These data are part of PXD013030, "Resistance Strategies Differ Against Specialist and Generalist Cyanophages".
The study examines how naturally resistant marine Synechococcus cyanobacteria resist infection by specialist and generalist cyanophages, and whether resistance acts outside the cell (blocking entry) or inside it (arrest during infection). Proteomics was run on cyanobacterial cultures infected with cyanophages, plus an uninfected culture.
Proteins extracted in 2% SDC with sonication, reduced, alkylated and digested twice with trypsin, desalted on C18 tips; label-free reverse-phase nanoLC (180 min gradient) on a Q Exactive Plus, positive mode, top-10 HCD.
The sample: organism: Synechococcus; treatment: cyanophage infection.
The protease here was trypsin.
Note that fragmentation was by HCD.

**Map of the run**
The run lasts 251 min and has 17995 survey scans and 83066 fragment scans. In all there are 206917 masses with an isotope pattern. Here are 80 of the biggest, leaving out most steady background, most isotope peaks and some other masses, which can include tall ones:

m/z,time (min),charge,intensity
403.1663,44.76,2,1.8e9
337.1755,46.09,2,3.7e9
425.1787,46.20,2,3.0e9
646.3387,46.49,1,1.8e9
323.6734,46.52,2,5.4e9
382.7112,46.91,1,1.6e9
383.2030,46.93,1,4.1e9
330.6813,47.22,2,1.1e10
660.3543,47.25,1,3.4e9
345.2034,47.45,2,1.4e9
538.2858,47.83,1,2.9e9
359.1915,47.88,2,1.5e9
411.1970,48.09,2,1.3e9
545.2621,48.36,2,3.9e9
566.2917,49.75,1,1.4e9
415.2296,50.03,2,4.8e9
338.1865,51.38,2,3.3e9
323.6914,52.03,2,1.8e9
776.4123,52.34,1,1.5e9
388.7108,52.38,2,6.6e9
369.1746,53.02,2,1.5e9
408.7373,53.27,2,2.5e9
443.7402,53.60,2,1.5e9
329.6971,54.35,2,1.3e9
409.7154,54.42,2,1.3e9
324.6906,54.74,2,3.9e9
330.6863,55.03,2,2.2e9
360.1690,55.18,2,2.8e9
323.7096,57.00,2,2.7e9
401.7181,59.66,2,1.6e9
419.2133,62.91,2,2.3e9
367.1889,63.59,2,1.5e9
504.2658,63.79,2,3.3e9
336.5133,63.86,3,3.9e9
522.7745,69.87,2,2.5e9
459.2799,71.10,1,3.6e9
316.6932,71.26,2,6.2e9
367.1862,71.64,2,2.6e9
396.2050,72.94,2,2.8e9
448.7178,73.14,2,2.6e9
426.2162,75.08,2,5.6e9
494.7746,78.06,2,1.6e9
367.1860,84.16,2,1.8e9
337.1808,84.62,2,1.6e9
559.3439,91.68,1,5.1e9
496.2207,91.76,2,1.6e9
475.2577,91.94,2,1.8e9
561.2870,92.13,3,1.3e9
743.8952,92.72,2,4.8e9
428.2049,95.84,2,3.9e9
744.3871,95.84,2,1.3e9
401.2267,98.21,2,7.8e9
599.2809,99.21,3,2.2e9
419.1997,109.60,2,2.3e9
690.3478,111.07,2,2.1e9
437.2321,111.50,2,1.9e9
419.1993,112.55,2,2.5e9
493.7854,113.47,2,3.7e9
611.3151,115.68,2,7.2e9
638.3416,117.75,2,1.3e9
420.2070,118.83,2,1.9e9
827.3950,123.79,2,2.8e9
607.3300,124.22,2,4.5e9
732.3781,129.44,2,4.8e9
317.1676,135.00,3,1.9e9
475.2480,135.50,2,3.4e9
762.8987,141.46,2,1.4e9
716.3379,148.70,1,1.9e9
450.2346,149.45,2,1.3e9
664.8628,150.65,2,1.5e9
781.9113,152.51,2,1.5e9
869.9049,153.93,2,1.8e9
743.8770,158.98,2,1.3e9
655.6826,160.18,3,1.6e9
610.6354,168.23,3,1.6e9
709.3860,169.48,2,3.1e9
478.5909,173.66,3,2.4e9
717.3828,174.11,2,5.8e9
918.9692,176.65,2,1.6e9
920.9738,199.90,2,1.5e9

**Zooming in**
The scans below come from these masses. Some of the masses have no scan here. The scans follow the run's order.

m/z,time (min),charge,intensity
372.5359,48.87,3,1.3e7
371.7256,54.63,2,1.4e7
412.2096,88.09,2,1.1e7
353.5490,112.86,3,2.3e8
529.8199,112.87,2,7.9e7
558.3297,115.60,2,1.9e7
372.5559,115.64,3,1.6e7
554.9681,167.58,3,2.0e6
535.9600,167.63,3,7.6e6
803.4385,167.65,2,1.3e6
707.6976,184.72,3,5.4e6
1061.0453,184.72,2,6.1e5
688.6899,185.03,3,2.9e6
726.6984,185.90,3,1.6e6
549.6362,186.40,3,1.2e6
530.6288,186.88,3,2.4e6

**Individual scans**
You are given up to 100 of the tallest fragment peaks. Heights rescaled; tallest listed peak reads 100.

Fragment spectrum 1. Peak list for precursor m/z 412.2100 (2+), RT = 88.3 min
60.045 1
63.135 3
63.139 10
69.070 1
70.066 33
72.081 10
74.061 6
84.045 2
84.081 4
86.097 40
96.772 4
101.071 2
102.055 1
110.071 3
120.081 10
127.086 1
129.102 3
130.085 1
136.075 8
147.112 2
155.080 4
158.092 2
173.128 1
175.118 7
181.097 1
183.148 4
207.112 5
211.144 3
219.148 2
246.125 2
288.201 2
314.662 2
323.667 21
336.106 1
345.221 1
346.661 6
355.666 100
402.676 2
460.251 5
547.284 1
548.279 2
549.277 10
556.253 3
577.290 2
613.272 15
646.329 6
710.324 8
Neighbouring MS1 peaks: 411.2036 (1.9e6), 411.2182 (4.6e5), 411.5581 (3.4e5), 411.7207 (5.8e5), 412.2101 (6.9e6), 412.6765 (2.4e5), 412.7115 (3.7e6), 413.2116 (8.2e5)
Annotation: y1 +R at 175.118; y4 +SFM[Oxidation] at 556.253; y5 +G at 613.272; y6 +P at 710.324; y6²⁺ at 355.666; b2 +IP at 211.144; y1-NH3 at 158.092; y5-CH4SO at 549.277; y6-CH4SO at 646.329; y6-CH4SO²⁺ at 323.667; y6-H2O²⁺ at 346.661; a2 at 183.148; int. PG-CO at 127.086; int. PG at 155.080; S immonium at 60.045; P immonium at 70.066; L/I immonium at 86.097; F immonium at 120.081
Possible peptides:
#1 IPGSFM[Oxidation]R (confidence 55%)

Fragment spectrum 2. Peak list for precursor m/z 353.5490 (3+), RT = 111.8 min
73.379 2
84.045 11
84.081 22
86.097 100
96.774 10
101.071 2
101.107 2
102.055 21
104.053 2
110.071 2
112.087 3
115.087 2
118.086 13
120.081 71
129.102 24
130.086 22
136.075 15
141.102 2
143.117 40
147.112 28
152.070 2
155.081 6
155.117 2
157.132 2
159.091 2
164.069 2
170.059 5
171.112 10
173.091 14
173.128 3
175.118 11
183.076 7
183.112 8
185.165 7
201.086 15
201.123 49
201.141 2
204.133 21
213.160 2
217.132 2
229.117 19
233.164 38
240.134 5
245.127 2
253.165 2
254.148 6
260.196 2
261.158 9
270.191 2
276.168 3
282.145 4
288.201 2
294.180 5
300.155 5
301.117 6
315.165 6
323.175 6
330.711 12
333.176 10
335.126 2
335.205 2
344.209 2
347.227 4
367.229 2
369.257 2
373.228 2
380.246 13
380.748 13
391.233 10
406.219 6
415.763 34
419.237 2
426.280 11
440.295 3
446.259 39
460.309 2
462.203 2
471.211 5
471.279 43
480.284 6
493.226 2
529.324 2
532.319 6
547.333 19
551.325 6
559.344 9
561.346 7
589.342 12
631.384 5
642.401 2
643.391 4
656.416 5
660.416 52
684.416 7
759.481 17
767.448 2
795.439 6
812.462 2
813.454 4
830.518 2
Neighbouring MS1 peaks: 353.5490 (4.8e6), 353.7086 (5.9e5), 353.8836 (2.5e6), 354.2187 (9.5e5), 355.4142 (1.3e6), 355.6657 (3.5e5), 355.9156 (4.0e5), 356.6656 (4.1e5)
Annotation: y1 +K at 147.112; y2 +F at 294.180; y3 +P at 391.233; y4 +R at 547.333; y5 +I at 660.416; y5²⁺ at 330.711; y6 +V at 759.481; y6²⁺ at 380.246; y7 +A at 830.518; y7²⁺ at 415.763; y8²⁺ +E at 480.284; b2 +VE at 229.117; b3 +A at 300.155; y1-H2O at 129.102; y1-NH3 at 130.086; y2-H2O at 276.168; y4-H2O at 529.324; y5-NH3 at 643.391; y8-H2O²⁺ at 471.279; b3-H2O at 282.145; a2 at 201.123; int. AV-CO at 143.117; int. AV at 171.112; int. EA-CO at 173.091; int. EA-H2O at 183.076; int. VI-CO at 185.165; int. EA at 201.086; int. VI at 213.160; int. PF-CO at 217.132; int. PF at 245.127; int. IR at 270.191; int. VIR at 369.257; int. AVIR at 440.295; E-H2O immonium at 84.045; K-NH3 immonium at 84.081; L/I immonium at 86.097; K immonium at 101.107; E immonium at 102.055; R-NH3 immonium at 112.087; F immonium at 120.081
Possible peptides:
#1 VEAVIRPFK (confidence 45%)
#2 VEAIVRPFK (confidence 25%)
The order of two neighbouring residues is in doubt.

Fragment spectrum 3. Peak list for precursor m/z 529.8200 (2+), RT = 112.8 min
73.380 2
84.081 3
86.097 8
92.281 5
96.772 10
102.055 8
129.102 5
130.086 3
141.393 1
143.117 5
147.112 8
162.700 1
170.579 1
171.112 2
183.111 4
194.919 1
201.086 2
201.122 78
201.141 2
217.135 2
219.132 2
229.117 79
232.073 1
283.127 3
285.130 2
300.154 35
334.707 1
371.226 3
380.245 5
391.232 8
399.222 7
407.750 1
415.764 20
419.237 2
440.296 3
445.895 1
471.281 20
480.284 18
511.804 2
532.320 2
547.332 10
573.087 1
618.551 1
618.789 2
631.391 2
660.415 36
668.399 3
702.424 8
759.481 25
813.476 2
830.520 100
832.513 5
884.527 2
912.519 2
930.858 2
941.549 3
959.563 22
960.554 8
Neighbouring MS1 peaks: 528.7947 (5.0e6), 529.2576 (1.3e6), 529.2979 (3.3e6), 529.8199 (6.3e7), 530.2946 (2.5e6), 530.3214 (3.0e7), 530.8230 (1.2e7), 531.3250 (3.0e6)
Annotation: y1 +K at 147.112; y3 +PF at 391.232; y4 +R at 547.332; y6 +IV at 759.481; y6²⁺ at 380.245; y7 +A at 830.520; y7²⁺ at 415.764; y8 +E at 959.563; y8²⁺ at 480.284; b2 +VE at 229.117; b3 +A at 300.154; b6 +IVR at 668.399; b6²⁺ at 334.707; b8 +PF at 912.519; y1-H2O at 129.102; y1-NH3 at 130.086; y8-H2O at 941.549; y8-H2O²⁺ at 471.281; a2 at 201.122; a8 at 884.527; int. EA at 201.086; int. AIVR at 440.296; K-NH3 immonium at 84.081; L/I immonium at 86.097; E immonium at 102.055
Possible peptides:
#1 VEAIVRPFK (confidence 75%)
#2 VEAVIRPFK (confidence 25%)
The order of two neighbouring residues is in doubt.

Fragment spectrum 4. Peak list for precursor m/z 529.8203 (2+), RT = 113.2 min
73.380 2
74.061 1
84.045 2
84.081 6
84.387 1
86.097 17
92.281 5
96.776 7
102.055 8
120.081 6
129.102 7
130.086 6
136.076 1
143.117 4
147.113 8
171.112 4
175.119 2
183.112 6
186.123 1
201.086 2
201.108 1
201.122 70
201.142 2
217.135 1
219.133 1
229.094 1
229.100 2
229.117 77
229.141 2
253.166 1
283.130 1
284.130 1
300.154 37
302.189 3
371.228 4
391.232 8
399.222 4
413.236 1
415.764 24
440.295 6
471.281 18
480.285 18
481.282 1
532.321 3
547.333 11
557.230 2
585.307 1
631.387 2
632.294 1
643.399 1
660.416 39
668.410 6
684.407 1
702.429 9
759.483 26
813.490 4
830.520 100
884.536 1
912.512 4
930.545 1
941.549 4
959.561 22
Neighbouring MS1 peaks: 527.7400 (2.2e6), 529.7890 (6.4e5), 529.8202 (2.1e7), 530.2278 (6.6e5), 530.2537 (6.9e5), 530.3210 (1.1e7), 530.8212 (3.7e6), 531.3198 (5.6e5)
Annotation: y1 +K at 147.113; y3 +PF at 391.232; y4 +R at 547.333; y6 +IV at 759.483; y7 +A at 830.520; y7²⁺ at 415.764; y8 +E at 959.561; y8²⁺ at 480.285; b2 +VE at 229.117; b3 +A at 300.154; b4 +I at 413.236; b6 +VR at 668.410; y1-H2O at 129.102; y1-NH3 at 130.086; y7-NH3 at 813.490; y8-H2O at 941.549; y8-H2O²⁺ at 471.281; a2 at 201.122; int. EA at 201.086; int. AIVR at 440.295; E-H2O immonium at 84.045; K-NH3 immonium at 84.081; L/I immonium at 86.097; E immonium at 102.055; F immonium at 120.081
Possible peptides:
#1 VEAIVRPFK (confidence 99%)

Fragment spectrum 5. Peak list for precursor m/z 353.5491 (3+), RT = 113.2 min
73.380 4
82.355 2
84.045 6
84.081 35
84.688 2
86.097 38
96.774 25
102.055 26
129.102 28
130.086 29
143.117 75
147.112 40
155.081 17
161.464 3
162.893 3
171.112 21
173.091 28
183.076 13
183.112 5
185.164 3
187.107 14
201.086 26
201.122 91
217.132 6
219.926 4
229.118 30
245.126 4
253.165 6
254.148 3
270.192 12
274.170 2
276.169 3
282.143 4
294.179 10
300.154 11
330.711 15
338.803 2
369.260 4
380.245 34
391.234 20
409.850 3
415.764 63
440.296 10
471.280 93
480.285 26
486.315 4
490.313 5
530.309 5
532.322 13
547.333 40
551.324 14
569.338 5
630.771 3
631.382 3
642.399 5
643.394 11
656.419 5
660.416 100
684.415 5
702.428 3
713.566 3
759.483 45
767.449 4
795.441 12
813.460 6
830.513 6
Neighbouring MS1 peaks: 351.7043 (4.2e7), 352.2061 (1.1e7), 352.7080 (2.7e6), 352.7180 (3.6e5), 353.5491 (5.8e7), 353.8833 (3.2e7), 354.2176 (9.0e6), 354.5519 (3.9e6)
Annotation: y1 +K at 147.112; y2 +F at 294.179; y3 +P at 391.234; y4 +R at 547.333; y4²⁺ at 274.170; y5 +I at 660.416; y5²⁺ at 330.711; y6 +V at 759.483; y6²⁺ at 380.245; y7 +A at 830.513; y7²⁺ at 415.764; y8²⁺ +E at 480.285; b2 +VE at 229.118; b3 +A at 300.154; y1-H2O at 129.102; y1-NH3 at 130.086; y2-H2O at 276.169; y4-NH3 at 530.309; y5-NH3 at 643.394; y8-H2O²⁺ at 471.280; b3-H2O at 282.143; a2 at 201.122; int. AV-CO at 143.117; int. AV at 171.112; int. EA-CO at 173.091; int. EA-H2O at 183.076; int. EA at 201.086; int. PF-CO at 217.132; int. PF at 245.126; int. IR at 270.192; int. VIR at 369.260; int. AVIR at 440.296; E-H2O immonium at 84.045; K-NH3 immonium at 84.081; L/I immonium at 86.097; E immonium at 102.055
Possible peptides:
#1 VEAVIRPFK (confidence 45%)
#2 VEAIVRPFK (confidence 30%)
The order of two neighbouring residues is in doubt.

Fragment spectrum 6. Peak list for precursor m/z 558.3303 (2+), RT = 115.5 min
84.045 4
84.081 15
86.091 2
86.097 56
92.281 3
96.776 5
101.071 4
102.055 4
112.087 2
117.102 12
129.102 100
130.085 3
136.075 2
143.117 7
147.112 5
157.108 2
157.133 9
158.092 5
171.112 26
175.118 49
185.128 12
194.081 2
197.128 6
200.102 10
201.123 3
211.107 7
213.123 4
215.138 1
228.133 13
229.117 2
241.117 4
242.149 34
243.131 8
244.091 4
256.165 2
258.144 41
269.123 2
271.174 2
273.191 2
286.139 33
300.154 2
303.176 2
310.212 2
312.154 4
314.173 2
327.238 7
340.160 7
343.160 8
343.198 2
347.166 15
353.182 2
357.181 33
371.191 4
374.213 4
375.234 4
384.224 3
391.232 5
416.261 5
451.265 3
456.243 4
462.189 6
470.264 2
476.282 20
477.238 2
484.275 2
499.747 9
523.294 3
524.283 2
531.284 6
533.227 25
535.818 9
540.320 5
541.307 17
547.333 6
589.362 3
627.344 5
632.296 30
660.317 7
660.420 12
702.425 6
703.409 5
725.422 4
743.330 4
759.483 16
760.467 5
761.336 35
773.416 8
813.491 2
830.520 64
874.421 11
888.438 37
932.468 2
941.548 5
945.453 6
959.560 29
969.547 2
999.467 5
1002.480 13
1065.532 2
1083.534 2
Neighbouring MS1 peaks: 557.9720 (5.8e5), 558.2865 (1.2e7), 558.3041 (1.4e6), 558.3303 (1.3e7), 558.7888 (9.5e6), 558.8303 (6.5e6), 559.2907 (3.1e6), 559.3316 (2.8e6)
Relative to scan 4, the neutral mass is about 57.02 Da heavier. Shared peaks include scan 4's y1, y3, y4, y6, y7 and y8. Shifted by that mass: scan 4's b2 to 286.139, b6 to 725.422.
Annotation: y1 +K at 147.112; y3 +PF at 391.232; y4 +R at 547.333; y6 +IV at 759.483; y7 +A at 830.520; y8 +E at 959.560; b2 +[Carbamidomethyl]-VE at 286.139; b6 at 725.422; b8 +PF at 969.547; y1-NH3 at 130.085; y7-NH3 at 813.491; y8-H2O at 941.548; a1 at 129.102; a2 at 258.144; int. AI-CO at 157.133; int. AI at 185.128; E-H2O immonium at 84.045; K-NH3 immonium at 84.081; L/I immonium at 86.097; E immonium at 102.055; R-NH3 immonium at 112.087
Possible peptides:
#1 [Carbamidomethyl]-VEAIVRPFK (confidence 80%)

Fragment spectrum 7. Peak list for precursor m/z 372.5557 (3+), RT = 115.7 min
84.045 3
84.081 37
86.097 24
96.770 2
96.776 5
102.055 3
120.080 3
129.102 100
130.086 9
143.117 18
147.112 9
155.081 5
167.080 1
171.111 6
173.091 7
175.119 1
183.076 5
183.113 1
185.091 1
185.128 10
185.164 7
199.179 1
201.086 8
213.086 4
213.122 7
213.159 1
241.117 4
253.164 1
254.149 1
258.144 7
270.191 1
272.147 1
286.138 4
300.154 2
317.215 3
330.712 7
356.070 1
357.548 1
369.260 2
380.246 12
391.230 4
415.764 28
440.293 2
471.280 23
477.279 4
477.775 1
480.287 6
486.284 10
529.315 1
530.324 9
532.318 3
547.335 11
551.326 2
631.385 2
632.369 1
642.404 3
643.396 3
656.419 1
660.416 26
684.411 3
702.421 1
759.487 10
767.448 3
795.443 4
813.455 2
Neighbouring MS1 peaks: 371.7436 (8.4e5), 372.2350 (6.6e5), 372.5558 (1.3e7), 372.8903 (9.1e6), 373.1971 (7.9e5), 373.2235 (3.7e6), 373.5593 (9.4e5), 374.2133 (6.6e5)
Annotation: y1 +K at 147.112; y3 +PF at 391.230; y4 +R at 547.335; y5 +I at 660.416; y5²⁺ at 330.712; y6 +V at 759.487; y6²⁺ at 380.246; y7²⁺ +A at 415.764; y8²⁺ +E at 480.287; b2 +[Carbamidomethyl]-VE at 286.138; y1-NH3 at 130.086; y5-NH3 at 643.396; y8-H2O²⁺ at 471.280; a1 at 129.102; a2 at 258.144; int. AV-CO at 143.117; int. AV at 171.111; int. EA-CO at 173.091; int. EA-H2O at 183.076; int. VI-CO at 185.164; int. EA at 201.086; int. VI at 213.159; int. IR at 270.191; int. EAV at 300.154; int. VIR at 369.260; int. AVIR at 440.293; E-H2O immonium at 84.045; K-NH3 immonium at 84.081; L/I immonium at 86.097; E immonium at 102.055; F immonium at 120.080
Possible peptides:
#1 [Carbamidomethyl]-VEAVIRPFK (confidence 45%)
#2 [Carbamidomethyl]-VEAIVRPFK (confidence 30%)
The order of two neighbouring residues is in doubt.

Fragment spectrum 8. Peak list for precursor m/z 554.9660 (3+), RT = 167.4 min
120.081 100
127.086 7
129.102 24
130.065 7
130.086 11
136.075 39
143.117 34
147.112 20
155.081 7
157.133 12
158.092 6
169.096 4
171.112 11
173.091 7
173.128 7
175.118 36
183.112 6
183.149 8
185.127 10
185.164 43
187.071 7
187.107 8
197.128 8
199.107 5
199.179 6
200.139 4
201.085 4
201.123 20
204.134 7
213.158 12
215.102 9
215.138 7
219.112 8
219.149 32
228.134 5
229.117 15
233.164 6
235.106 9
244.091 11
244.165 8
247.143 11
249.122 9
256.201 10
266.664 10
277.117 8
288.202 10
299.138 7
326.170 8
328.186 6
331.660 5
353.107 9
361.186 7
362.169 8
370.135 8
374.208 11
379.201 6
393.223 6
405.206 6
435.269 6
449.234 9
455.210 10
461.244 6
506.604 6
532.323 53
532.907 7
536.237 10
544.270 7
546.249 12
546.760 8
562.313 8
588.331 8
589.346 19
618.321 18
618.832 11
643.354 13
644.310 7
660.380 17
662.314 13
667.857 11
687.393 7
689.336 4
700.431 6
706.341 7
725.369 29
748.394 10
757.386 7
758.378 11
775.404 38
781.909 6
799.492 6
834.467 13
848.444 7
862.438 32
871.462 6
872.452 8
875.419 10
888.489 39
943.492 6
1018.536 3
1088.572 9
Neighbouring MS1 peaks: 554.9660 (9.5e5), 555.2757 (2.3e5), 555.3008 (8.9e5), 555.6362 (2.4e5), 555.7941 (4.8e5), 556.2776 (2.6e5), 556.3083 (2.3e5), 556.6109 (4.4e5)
Annotation: y1 +R at 175.118; y2 +I at 288.202; y3 +F at 435.269; y4 +P at 532.323; y4²⁺ at 266.664; y5 +Q at 660.380; y10²⁺ at 618.321; b1 +[Carbamidomethyl]-L at 171.112; b5 at 662.314; b5²⁺ at 331.660; b6 +L at 775.404; b7 +L at 888.489; y1-NH3 at 158.092; y5-NH3 at 643.354; b5-H2O at 644.310; b6-H2O at 757.386; b6-NH3 at 758.378; b6-H2O²⁺ at 379.201; b7-NH3 at 871.462; a1 at 143.117; int. M[Oxidation]SLL at 461.244; F immonium at 120.081
Possible peptides:
#1 [Carbamidomethyl]-LKEM[Oxidation]SLLDQPFIR (confidence 65%)
#2 LK[Carbamidomethyl]EM[Oxidation]SLLDQPFIR (confidence 10%)
Too few site-determining ions to place the modification firmly.

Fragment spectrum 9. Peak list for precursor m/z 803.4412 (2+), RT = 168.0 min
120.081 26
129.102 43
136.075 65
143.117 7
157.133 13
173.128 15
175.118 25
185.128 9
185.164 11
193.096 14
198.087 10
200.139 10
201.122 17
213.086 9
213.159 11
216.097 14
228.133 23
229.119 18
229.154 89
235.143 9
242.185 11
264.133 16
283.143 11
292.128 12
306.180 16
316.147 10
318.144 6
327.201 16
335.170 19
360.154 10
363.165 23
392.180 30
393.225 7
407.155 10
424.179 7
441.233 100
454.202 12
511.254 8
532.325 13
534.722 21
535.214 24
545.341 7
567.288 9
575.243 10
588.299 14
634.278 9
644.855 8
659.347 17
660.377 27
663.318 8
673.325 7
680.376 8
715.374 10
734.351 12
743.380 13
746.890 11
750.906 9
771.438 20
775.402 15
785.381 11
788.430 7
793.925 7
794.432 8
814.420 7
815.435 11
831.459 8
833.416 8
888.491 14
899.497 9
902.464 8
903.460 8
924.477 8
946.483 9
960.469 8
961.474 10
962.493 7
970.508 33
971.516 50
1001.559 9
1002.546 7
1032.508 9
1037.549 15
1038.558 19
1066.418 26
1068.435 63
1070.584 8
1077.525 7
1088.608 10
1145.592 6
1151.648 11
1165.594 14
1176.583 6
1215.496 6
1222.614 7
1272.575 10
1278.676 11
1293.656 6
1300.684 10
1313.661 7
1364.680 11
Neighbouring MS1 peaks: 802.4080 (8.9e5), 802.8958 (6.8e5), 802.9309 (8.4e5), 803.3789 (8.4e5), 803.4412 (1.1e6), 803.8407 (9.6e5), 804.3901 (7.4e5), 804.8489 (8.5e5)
Annotation: y1 +R at 175.118; y4 +PFI at 532.325; y5 +Q at 660.377; y6 +D at 775.402; y7 +L at 888.491; y8 +L at 1001.559; y9 +S at 1088.608; y11 +EM[Oxidation] at 1364.680; y12²⁺ +K at 746.890; b2 +LK at 242.185; b7 at 831.459; b8 +D at 946.483; y9-H2O at 1070.584; y11-CH4SO at 1300.684; b7-NH3 at 814.420; parent-CH4SO²⁺ at 771.438; parent-H2O²⁺ at 794.432; F immonium at 120.081
Possible peptides:
#1 LKEM[Oxidation]SLLDQPFIR (confidence 90%)
Probably mixed in: IDYFPSC[Carbamidomethyl]SEDFAR (2+), giving b2 at 229.119; b3 at 392.180; y3 at 393.225; y9 at 1068.435; y10 at 1215.496

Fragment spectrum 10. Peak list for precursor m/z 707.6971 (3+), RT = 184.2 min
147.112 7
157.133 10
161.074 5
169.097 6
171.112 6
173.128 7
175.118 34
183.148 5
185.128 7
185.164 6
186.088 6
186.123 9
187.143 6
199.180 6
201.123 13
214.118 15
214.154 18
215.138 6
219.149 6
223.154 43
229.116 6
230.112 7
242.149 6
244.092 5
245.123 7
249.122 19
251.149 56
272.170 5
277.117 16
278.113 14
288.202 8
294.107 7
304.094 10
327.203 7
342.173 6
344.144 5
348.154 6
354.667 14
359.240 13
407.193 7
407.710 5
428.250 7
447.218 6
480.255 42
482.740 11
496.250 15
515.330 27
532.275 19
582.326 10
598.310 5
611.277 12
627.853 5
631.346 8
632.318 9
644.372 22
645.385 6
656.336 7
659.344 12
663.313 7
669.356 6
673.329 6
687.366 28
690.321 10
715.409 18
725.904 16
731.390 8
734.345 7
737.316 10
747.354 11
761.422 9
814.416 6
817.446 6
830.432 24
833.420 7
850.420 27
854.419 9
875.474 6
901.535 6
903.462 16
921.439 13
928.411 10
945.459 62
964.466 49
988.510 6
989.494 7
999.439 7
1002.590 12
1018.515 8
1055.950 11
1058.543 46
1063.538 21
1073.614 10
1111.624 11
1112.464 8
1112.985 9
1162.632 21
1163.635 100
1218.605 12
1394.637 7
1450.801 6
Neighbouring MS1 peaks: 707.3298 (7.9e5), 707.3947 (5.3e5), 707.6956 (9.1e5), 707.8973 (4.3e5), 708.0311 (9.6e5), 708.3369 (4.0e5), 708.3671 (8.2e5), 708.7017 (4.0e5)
Annotation: y1 +R at 175.118; y2 +L at 288.202; y3 +A at 359.240; y5 +GV at 515.330; y7 +EA at 715.409; y8 +D at 830.432; y9 +D at 945.459; y10 +L at 1058.543; b3 +K[Carbamidomethyl]EI at 428.250; b6 +STA at 687.366; b7 +Y at 850.420; b8 +N at 964.466; b8²⁺ at 482.740; b9 +V at 1063.538; b9²⁺ at 532.275; b5-H2O at 598.310; b6-H2O at 669.356; int. NVL at 327.203; int. LDD at 344.144
Possible peptides:
#1 K[Carbamidomethyl]EISTAYNVLDDEAGVALR (confidence 80%)
#2 [Carbamidomethyl]-KEISTAYNVLDDEAGVALR (confidence 10%)
Too few site-determining ions to place the modification firmly.

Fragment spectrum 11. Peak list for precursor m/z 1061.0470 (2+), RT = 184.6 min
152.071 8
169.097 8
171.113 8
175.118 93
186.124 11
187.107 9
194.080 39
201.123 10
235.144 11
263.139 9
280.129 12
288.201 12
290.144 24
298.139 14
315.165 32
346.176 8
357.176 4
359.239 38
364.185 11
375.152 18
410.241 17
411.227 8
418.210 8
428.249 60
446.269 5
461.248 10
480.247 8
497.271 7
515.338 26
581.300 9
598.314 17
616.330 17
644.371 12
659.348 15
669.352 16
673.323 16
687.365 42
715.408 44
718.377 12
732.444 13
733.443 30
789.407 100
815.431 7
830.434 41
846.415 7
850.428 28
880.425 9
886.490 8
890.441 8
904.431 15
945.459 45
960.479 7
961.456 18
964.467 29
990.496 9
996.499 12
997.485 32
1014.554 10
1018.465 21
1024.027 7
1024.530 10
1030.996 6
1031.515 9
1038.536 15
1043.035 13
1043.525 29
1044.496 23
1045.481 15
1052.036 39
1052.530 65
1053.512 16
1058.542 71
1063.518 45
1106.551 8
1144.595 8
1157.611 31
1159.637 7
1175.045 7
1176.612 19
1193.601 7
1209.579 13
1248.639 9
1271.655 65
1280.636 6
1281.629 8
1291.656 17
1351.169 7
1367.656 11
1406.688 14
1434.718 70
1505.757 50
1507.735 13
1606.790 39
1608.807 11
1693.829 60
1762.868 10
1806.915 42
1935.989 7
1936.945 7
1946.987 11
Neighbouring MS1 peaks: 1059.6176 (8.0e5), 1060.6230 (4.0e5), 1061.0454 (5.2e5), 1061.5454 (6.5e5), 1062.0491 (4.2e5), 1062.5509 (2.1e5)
Annotation: y1 +R at 175.118; y2 +L at 288.201; y3 +A at 359.239; y7 at 715.408; y8 +D at 830.434; y9 +D at 945.459; y10 +L at 1058.542; y11 +V at 1157.611; y12 +N at 1271.655; y13 +Y at 1434.718; y14 +A at 1505.757; y16 +ST at 1693.829; y17 +I at 1806.915; b1 +[Carbamidomethyl]-K at 186.124; b2 +E at 315.165; b3 +I at 428.249; b5 +ST at 616.330; b6 +A at 687.365; b7 +Y at 850.428; b8 +N at 964.467; b10 +VL at 1176.612; b11 +D at 1291.656; b12 +D at 1406.688; b18 at 1946.987; b2-NH3 at 298.139; b3-H2O at 410.241; b3-NH3 at 411.227; b4-H2O at 497.271; b5-H2O at 598.314; b6-H2O at 669.352; parent-H2O²⁺ at 1052.036; parent-NH3²⁺ at 1052.530; int. VA at 171.113; int. IS at 201.123; int. EAGV at 357.176
Possible peptides:
#1 [Carbamidomethyl]-KEISTAYNVLDDEAGVALR (confidence 70%)
#2 K[Carbamidomethyl]EISTAYNVLDDEAGVALR (confidence 15%)
Too few site-determining ions to place the modification firmly.

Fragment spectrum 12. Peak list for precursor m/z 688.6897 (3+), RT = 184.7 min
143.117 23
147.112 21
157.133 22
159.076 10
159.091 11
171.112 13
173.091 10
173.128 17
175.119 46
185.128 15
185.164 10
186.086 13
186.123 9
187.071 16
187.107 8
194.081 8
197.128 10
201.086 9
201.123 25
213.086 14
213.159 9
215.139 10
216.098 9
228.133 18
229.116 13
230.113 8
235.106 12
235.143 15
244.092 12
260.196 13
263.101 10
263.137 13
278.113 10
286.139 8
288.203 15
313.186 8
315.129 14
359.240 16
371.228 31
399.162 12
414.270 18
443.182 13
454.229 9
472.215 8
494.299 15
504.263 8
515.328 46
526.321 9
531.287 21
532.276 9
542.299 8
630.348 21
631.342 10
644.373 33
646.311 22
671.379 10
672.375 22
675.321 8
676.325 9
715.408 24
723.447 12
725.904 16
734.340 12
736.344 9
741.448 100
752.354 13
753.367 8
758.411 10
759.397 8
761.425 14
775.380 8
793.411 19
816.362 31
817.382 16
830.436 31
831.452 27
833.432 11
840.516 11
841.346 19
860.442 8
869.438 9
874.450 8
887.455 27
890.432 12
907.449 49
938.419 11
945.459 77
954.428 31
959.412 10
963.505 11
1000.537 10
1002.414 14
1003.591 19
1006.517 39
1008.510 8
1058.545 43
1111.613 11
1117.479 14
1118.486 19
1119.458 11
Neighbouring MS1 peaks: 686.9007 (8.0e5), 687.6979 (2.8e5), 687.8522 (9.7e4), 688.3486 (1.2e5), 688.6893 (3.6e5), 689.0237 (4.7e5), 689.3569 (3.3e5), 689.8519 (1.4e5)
Annotation: y1 +R at 175.119; y2 +L at 288.203; y3 +A at 359.240; y5 +GV at 515.328; y7 +EA at 715.408; y8 +D at 830.436; y9 +D at 945.459; y10 +L at 1058.545; b3 +KEI at 371.228; b6 +STA at 630.348; b7 +Y at 793.411; b8 +N at 907.449; b8²⁺ at 454.229; b9 +V at 1006.517; b8-NH3 at 890.432; int. AGV at 228.133
Possible peptides:
#1 KEISTAYNVLDDEAGVALR (confidence 98%)

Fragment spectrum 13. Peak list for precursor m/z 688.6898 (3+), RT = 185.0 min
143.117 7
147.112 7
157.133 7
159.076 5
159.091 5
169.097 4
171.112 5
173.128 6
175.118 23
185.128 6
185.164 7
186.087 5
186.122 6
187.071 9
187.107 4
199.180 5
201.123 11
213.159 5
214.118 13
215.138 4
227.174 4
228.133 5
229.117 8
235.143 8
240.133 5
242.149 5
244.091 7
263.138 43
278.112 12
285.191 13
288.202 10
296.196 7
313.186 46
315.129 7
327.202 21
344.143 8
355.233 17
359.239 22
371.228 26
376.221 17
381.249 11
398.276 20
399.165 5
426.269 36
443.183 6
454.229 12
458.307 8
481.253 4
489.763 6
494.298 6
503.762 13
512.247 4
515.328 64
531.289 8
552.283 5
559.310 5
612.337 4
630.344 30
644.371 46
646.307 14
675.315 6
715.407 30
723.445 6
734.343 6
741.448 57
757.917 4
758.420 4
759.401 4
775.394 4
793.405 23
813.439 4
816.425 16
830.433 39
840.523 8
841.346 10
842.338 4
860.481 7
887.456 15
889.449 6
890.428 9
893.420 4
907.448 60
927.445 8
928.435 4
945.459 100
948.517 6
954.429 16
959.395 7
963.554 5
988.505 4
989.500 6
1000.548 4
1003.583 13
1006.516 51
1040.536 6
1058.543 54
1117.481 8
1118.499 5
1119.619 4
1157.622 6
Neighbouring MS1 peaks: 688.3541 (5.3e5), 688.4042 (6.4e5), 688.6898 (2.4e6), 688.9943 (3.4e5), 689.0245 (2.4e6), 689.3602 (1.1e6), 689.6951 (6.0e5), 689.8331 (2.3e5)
The same precursor as scan 12 and at about the same time. The peaks in common include scan 12's y1, y2, y3, y5, y7, y8, y9 and y10.
Annotation: y1 +R at 175.118; y2 +L at 288.202; y3 +A at 359.239; y4 +V at 458.307; y5 +G at 515.328; y7 +EA at 715.407; y8 +D at 830.433; y9 +D at 945.459; y10 +L at 1058.543; y11 +V at 1157.622; b3 +KEI at 371.228; b5 +ST at 559.310; b6 +A at 630.344; b7 +Y at 793.405; b8 +N at 907.448; b8²⁺ at 454.229; b9 +V at 1006.516; b9²⁺ at 503.762; y9-H2O at 927.445; y9-NH3 at 928.435; y10-H2O at 1040.536; b2-H2O at 240.133; b6-H2O at 612.337; b7-H2O at 775.394; b8-NH3 at 890.428; b9-H2O at 988.505; int. VA-CO at 143.117; int. AL-CO at 157.133; int. VA at 171.112; int. IS-CO at 173.128; int. AL at 185.128; int. VL-CO at 185.164; int. NV-CO at 186.122; int. IS at 201.123; int. VL at 213.159; int. NV at 214.118; int. AGV at 228.133; int. LD at 229.117; int. YN at 278.112; int. NVL at 327.202; int. LDD at 344.143
Possible peptides:
#1 KEISTAYNVLDDEAGVALR (confidence 95%)

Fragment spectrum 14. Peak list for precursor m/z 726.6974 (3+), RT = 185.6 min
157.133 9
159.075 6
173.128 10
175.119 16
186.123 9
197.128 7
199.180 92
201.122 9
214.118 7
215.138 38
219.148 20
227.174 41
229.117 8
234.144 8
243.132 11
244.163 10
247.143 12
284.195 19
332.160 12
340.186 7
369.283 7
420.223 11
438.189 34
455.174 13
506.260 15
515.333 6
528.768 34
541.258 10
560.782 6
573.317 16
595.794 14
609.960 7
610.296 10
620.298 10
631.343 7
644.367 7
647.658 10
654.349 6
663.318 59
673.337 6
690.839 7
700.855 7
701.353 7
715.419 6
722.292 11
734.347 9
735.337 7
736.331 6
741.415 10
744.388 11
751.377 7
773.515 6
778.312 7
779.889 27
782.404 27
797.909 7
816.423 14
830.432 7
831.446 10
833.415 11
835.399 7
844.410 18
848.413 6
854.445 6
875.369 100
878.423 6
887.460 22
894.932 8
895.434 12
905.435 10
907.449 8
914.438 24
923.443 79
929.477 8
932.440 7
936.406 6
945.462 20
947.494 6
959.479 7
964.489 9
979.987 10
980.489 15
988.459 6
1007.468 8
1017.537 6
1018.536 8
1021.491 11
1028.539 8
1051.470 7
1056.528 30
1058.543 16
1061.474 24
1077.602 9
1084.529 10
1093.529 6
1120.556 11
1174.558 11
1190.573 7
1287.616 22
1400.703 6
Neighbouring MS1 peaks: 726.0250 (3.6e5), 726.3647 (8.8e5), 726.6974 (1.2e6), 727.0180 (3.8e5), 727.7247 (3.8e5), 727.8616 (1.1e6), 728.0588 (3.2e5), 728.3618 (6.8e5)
Annotation: y1 +R at 175.119; y5 at 515.333; y7 +EA at 715.419; y8 +D at 830.432; y9 +D at 945.462; y10 +L at 1058.543; b3²⁺ +K[Glutaryl]EI at 243.132; b5 +ST at 673.337; b6 +A at 744.388; b7 +Y at 907.449; b8 +N at 1021.491; b9 +V at 1120.556; b9²⁺ at 560.782; y18-H2O²⁺ at 959.479; a1 at 215.138
Possible peptides:
#1 K[Glutaryl]EISTAYNVLDDEAGVALR (confidence 40%)

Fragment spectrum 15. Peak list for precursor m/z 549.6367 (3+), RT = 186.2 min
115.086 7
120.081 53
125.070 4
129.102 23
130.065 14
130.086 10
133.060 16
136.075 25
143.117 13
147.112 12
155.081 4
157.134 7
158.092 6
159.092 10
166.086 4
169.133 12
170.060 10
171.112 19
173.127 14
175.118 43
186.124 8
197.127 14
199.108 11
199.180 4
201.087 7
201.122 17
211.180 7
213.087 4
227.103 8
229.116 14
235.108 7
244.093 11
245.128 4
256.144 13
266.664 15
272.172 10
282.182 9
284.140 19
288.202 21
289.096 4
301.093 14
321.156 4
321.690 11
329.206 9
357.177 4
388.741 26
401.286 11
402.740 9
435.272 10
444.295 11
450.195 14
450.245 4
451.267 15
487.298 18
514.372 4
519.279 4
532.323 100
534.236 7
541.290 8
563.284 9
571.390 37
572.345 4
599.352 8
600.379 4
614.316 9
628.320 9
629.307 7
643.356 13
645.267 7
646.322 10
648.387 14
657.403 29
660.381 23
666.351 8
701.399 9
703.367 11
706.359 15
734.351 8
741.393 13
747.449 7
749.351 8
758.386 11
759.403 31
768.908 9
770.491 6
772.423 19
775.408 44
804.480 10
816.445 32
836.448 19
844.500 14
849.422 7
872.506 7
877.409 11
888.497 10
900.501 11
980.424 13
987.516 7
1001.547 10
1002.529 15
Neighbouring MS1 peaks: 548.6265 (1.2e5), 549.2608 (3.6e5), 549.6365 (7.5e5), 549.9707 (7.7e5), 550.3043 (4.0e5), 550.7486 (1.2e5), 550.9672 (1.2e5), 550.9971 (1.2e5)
Against scan 9, this peptide measures about 41.02 Da heavier. The peaks in common include that scan's y1, y4, y5, y6 and y7. Moved by the same mass: that scan's b8 to 987.516.
Annotation: y1 +R at 175.118; y2 +I at 288.202; y3 +F at 435.272; y4 +P at 532.323; y4²⁺ at 266.664; y5 +Q at 660.381; y6 +D at 775.408; y7 +L at 888.497; b1 +[Carbamidomethyl]-L at 171.112; b5 at 646.322; b6 +L at 759.403; b8 +LD at 987.516; y1-NH3 at 158.092; y5-NH3 at 643.356; y6-NH3 at 758.386; b2-NH3 at 282.182; b5-H2O at 628.320; b6-H2O at 741.393; a1 at 143.117; int. LDQ at 357.177; F immonium at 120.081
Possible peptides:
#1 [Carbamidomethyl]-LKEMSLLDQPFIR (confidence 60%)
#2 LK[Carbamidomethyl]EMSLLDQPFIR (confidence 15%)
Too few site-determining ions to place the modification firmly.

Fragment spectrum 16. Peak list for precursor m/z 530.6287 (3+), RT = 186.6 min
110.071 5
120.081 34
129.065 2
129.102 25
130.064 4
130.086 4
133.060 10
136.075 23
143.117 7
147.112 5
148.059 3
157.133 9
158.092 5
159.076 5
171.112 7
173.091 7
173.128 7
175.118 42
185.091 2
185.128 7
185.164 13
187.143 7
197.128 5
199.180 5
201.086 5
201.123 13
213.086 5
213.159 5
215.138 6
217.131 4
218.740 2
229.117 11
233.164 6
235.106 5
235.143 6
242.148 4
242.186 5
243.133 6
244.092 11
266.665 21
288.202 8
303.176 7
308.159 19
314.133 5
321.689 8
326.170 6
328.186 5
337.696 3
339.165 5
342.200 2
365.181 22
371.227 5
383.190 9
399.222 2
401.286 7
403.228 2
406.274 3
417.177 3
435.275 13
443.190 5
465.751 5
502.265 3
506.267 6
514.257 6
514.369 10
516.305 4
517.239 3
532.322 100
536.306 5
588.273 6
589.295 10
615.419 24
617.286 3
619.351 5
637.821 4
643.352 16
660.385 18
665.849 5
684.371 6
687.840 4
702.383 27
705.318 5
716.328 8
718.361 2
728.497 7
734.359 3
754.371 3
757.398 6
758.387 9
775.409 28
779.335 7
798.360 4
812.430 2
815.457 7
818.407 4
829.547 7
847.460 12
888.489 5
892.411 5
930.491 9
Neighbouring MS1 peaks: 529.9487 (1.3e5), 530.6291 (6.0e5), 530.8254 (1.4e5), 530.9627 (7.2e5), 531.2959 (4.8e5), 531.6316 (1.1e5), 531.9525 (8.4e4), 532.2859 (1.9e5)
Against scan 9, this peptide measures about 16.00 Da lighter. The peaks in common include scan 9's b2, y1, y4, y5, y6 and y7. Moved by the same mass: scan 9's b7 to 815.457, b8 to 930.491.
Annotation: y1 +R at 175.118; y2 +I at 288.202; y3 +F at 435.275; y4 +P at 532.322; y4²⁺ at 266.665; y5 +Q at 660.385; y6 +D at 775.409; y7 +L at 888.489; b2 +LK at 242.186; b3 +E at 371.227; b4 +M at 502.265; b5 +S at 589.295; b6 +L at 702.383; b7 +L at 815.457; b8 +D at 930.491; b8²⁺ at 465.751; y1-NH3 at 158.092; y5-NH3 at 643.352; y6-H2O at 757.398; y6-NH3 at 758.387; y11-H2O²⁺ at 665.849; b6-H2O at 684.371; int. SL-CO at 173.128; int. SL at 201.123; int. LD at 229.117; int. DQ at 244.092; int. LLD at 342.200; F immonium at 120.081
Possible peptides:
#1 LKEMSLLDQPFIR (confidence 99%)

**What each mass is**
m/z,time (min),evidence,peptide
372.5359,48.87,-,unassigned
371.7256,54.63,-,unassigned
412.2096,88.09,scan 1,IPGSFM[Oxidation]R (uncertain)
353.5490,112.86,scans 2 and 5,VEAVIRPFK (only a guess)
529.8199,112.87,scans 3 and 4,VEAIVRPFK
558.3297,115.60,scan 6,[Carbamidomethyl]-VEAIVRPFK (uncertain)
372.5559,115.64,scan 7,[Carbamidomethyl]-VEAVIRPFK (only a guess)
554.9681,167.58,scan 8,[Carbamidomethyl]-LKEM[Oxidation]SLLDQPFIR (uncertain)
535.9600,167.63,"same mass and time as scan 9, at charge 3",LKEM[Oxidation]SLLDQPFIR
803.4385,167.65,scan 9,LKEM[Oxidation]SLLDQPFIR
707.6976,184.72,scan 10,K[Carbamidomethyl]EISTAYNVLDDEAGVALR (site uncertain)
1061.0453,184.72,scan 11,[Carbamidomethyl]-KEISTAYNVLDDEAGVALR (site uncertain)
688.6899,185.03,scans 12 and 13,KEISTAYNVLDDEAGVALR
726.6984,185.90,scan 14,K[Glutaryl]EISTAYNVLDDEAGVALR (only a guess)
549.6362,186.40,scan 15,[Carbamidomethyl]-LKEMSLLDQPFIR (uncertain)
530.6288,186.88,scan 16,LKEMSLLDQPFIR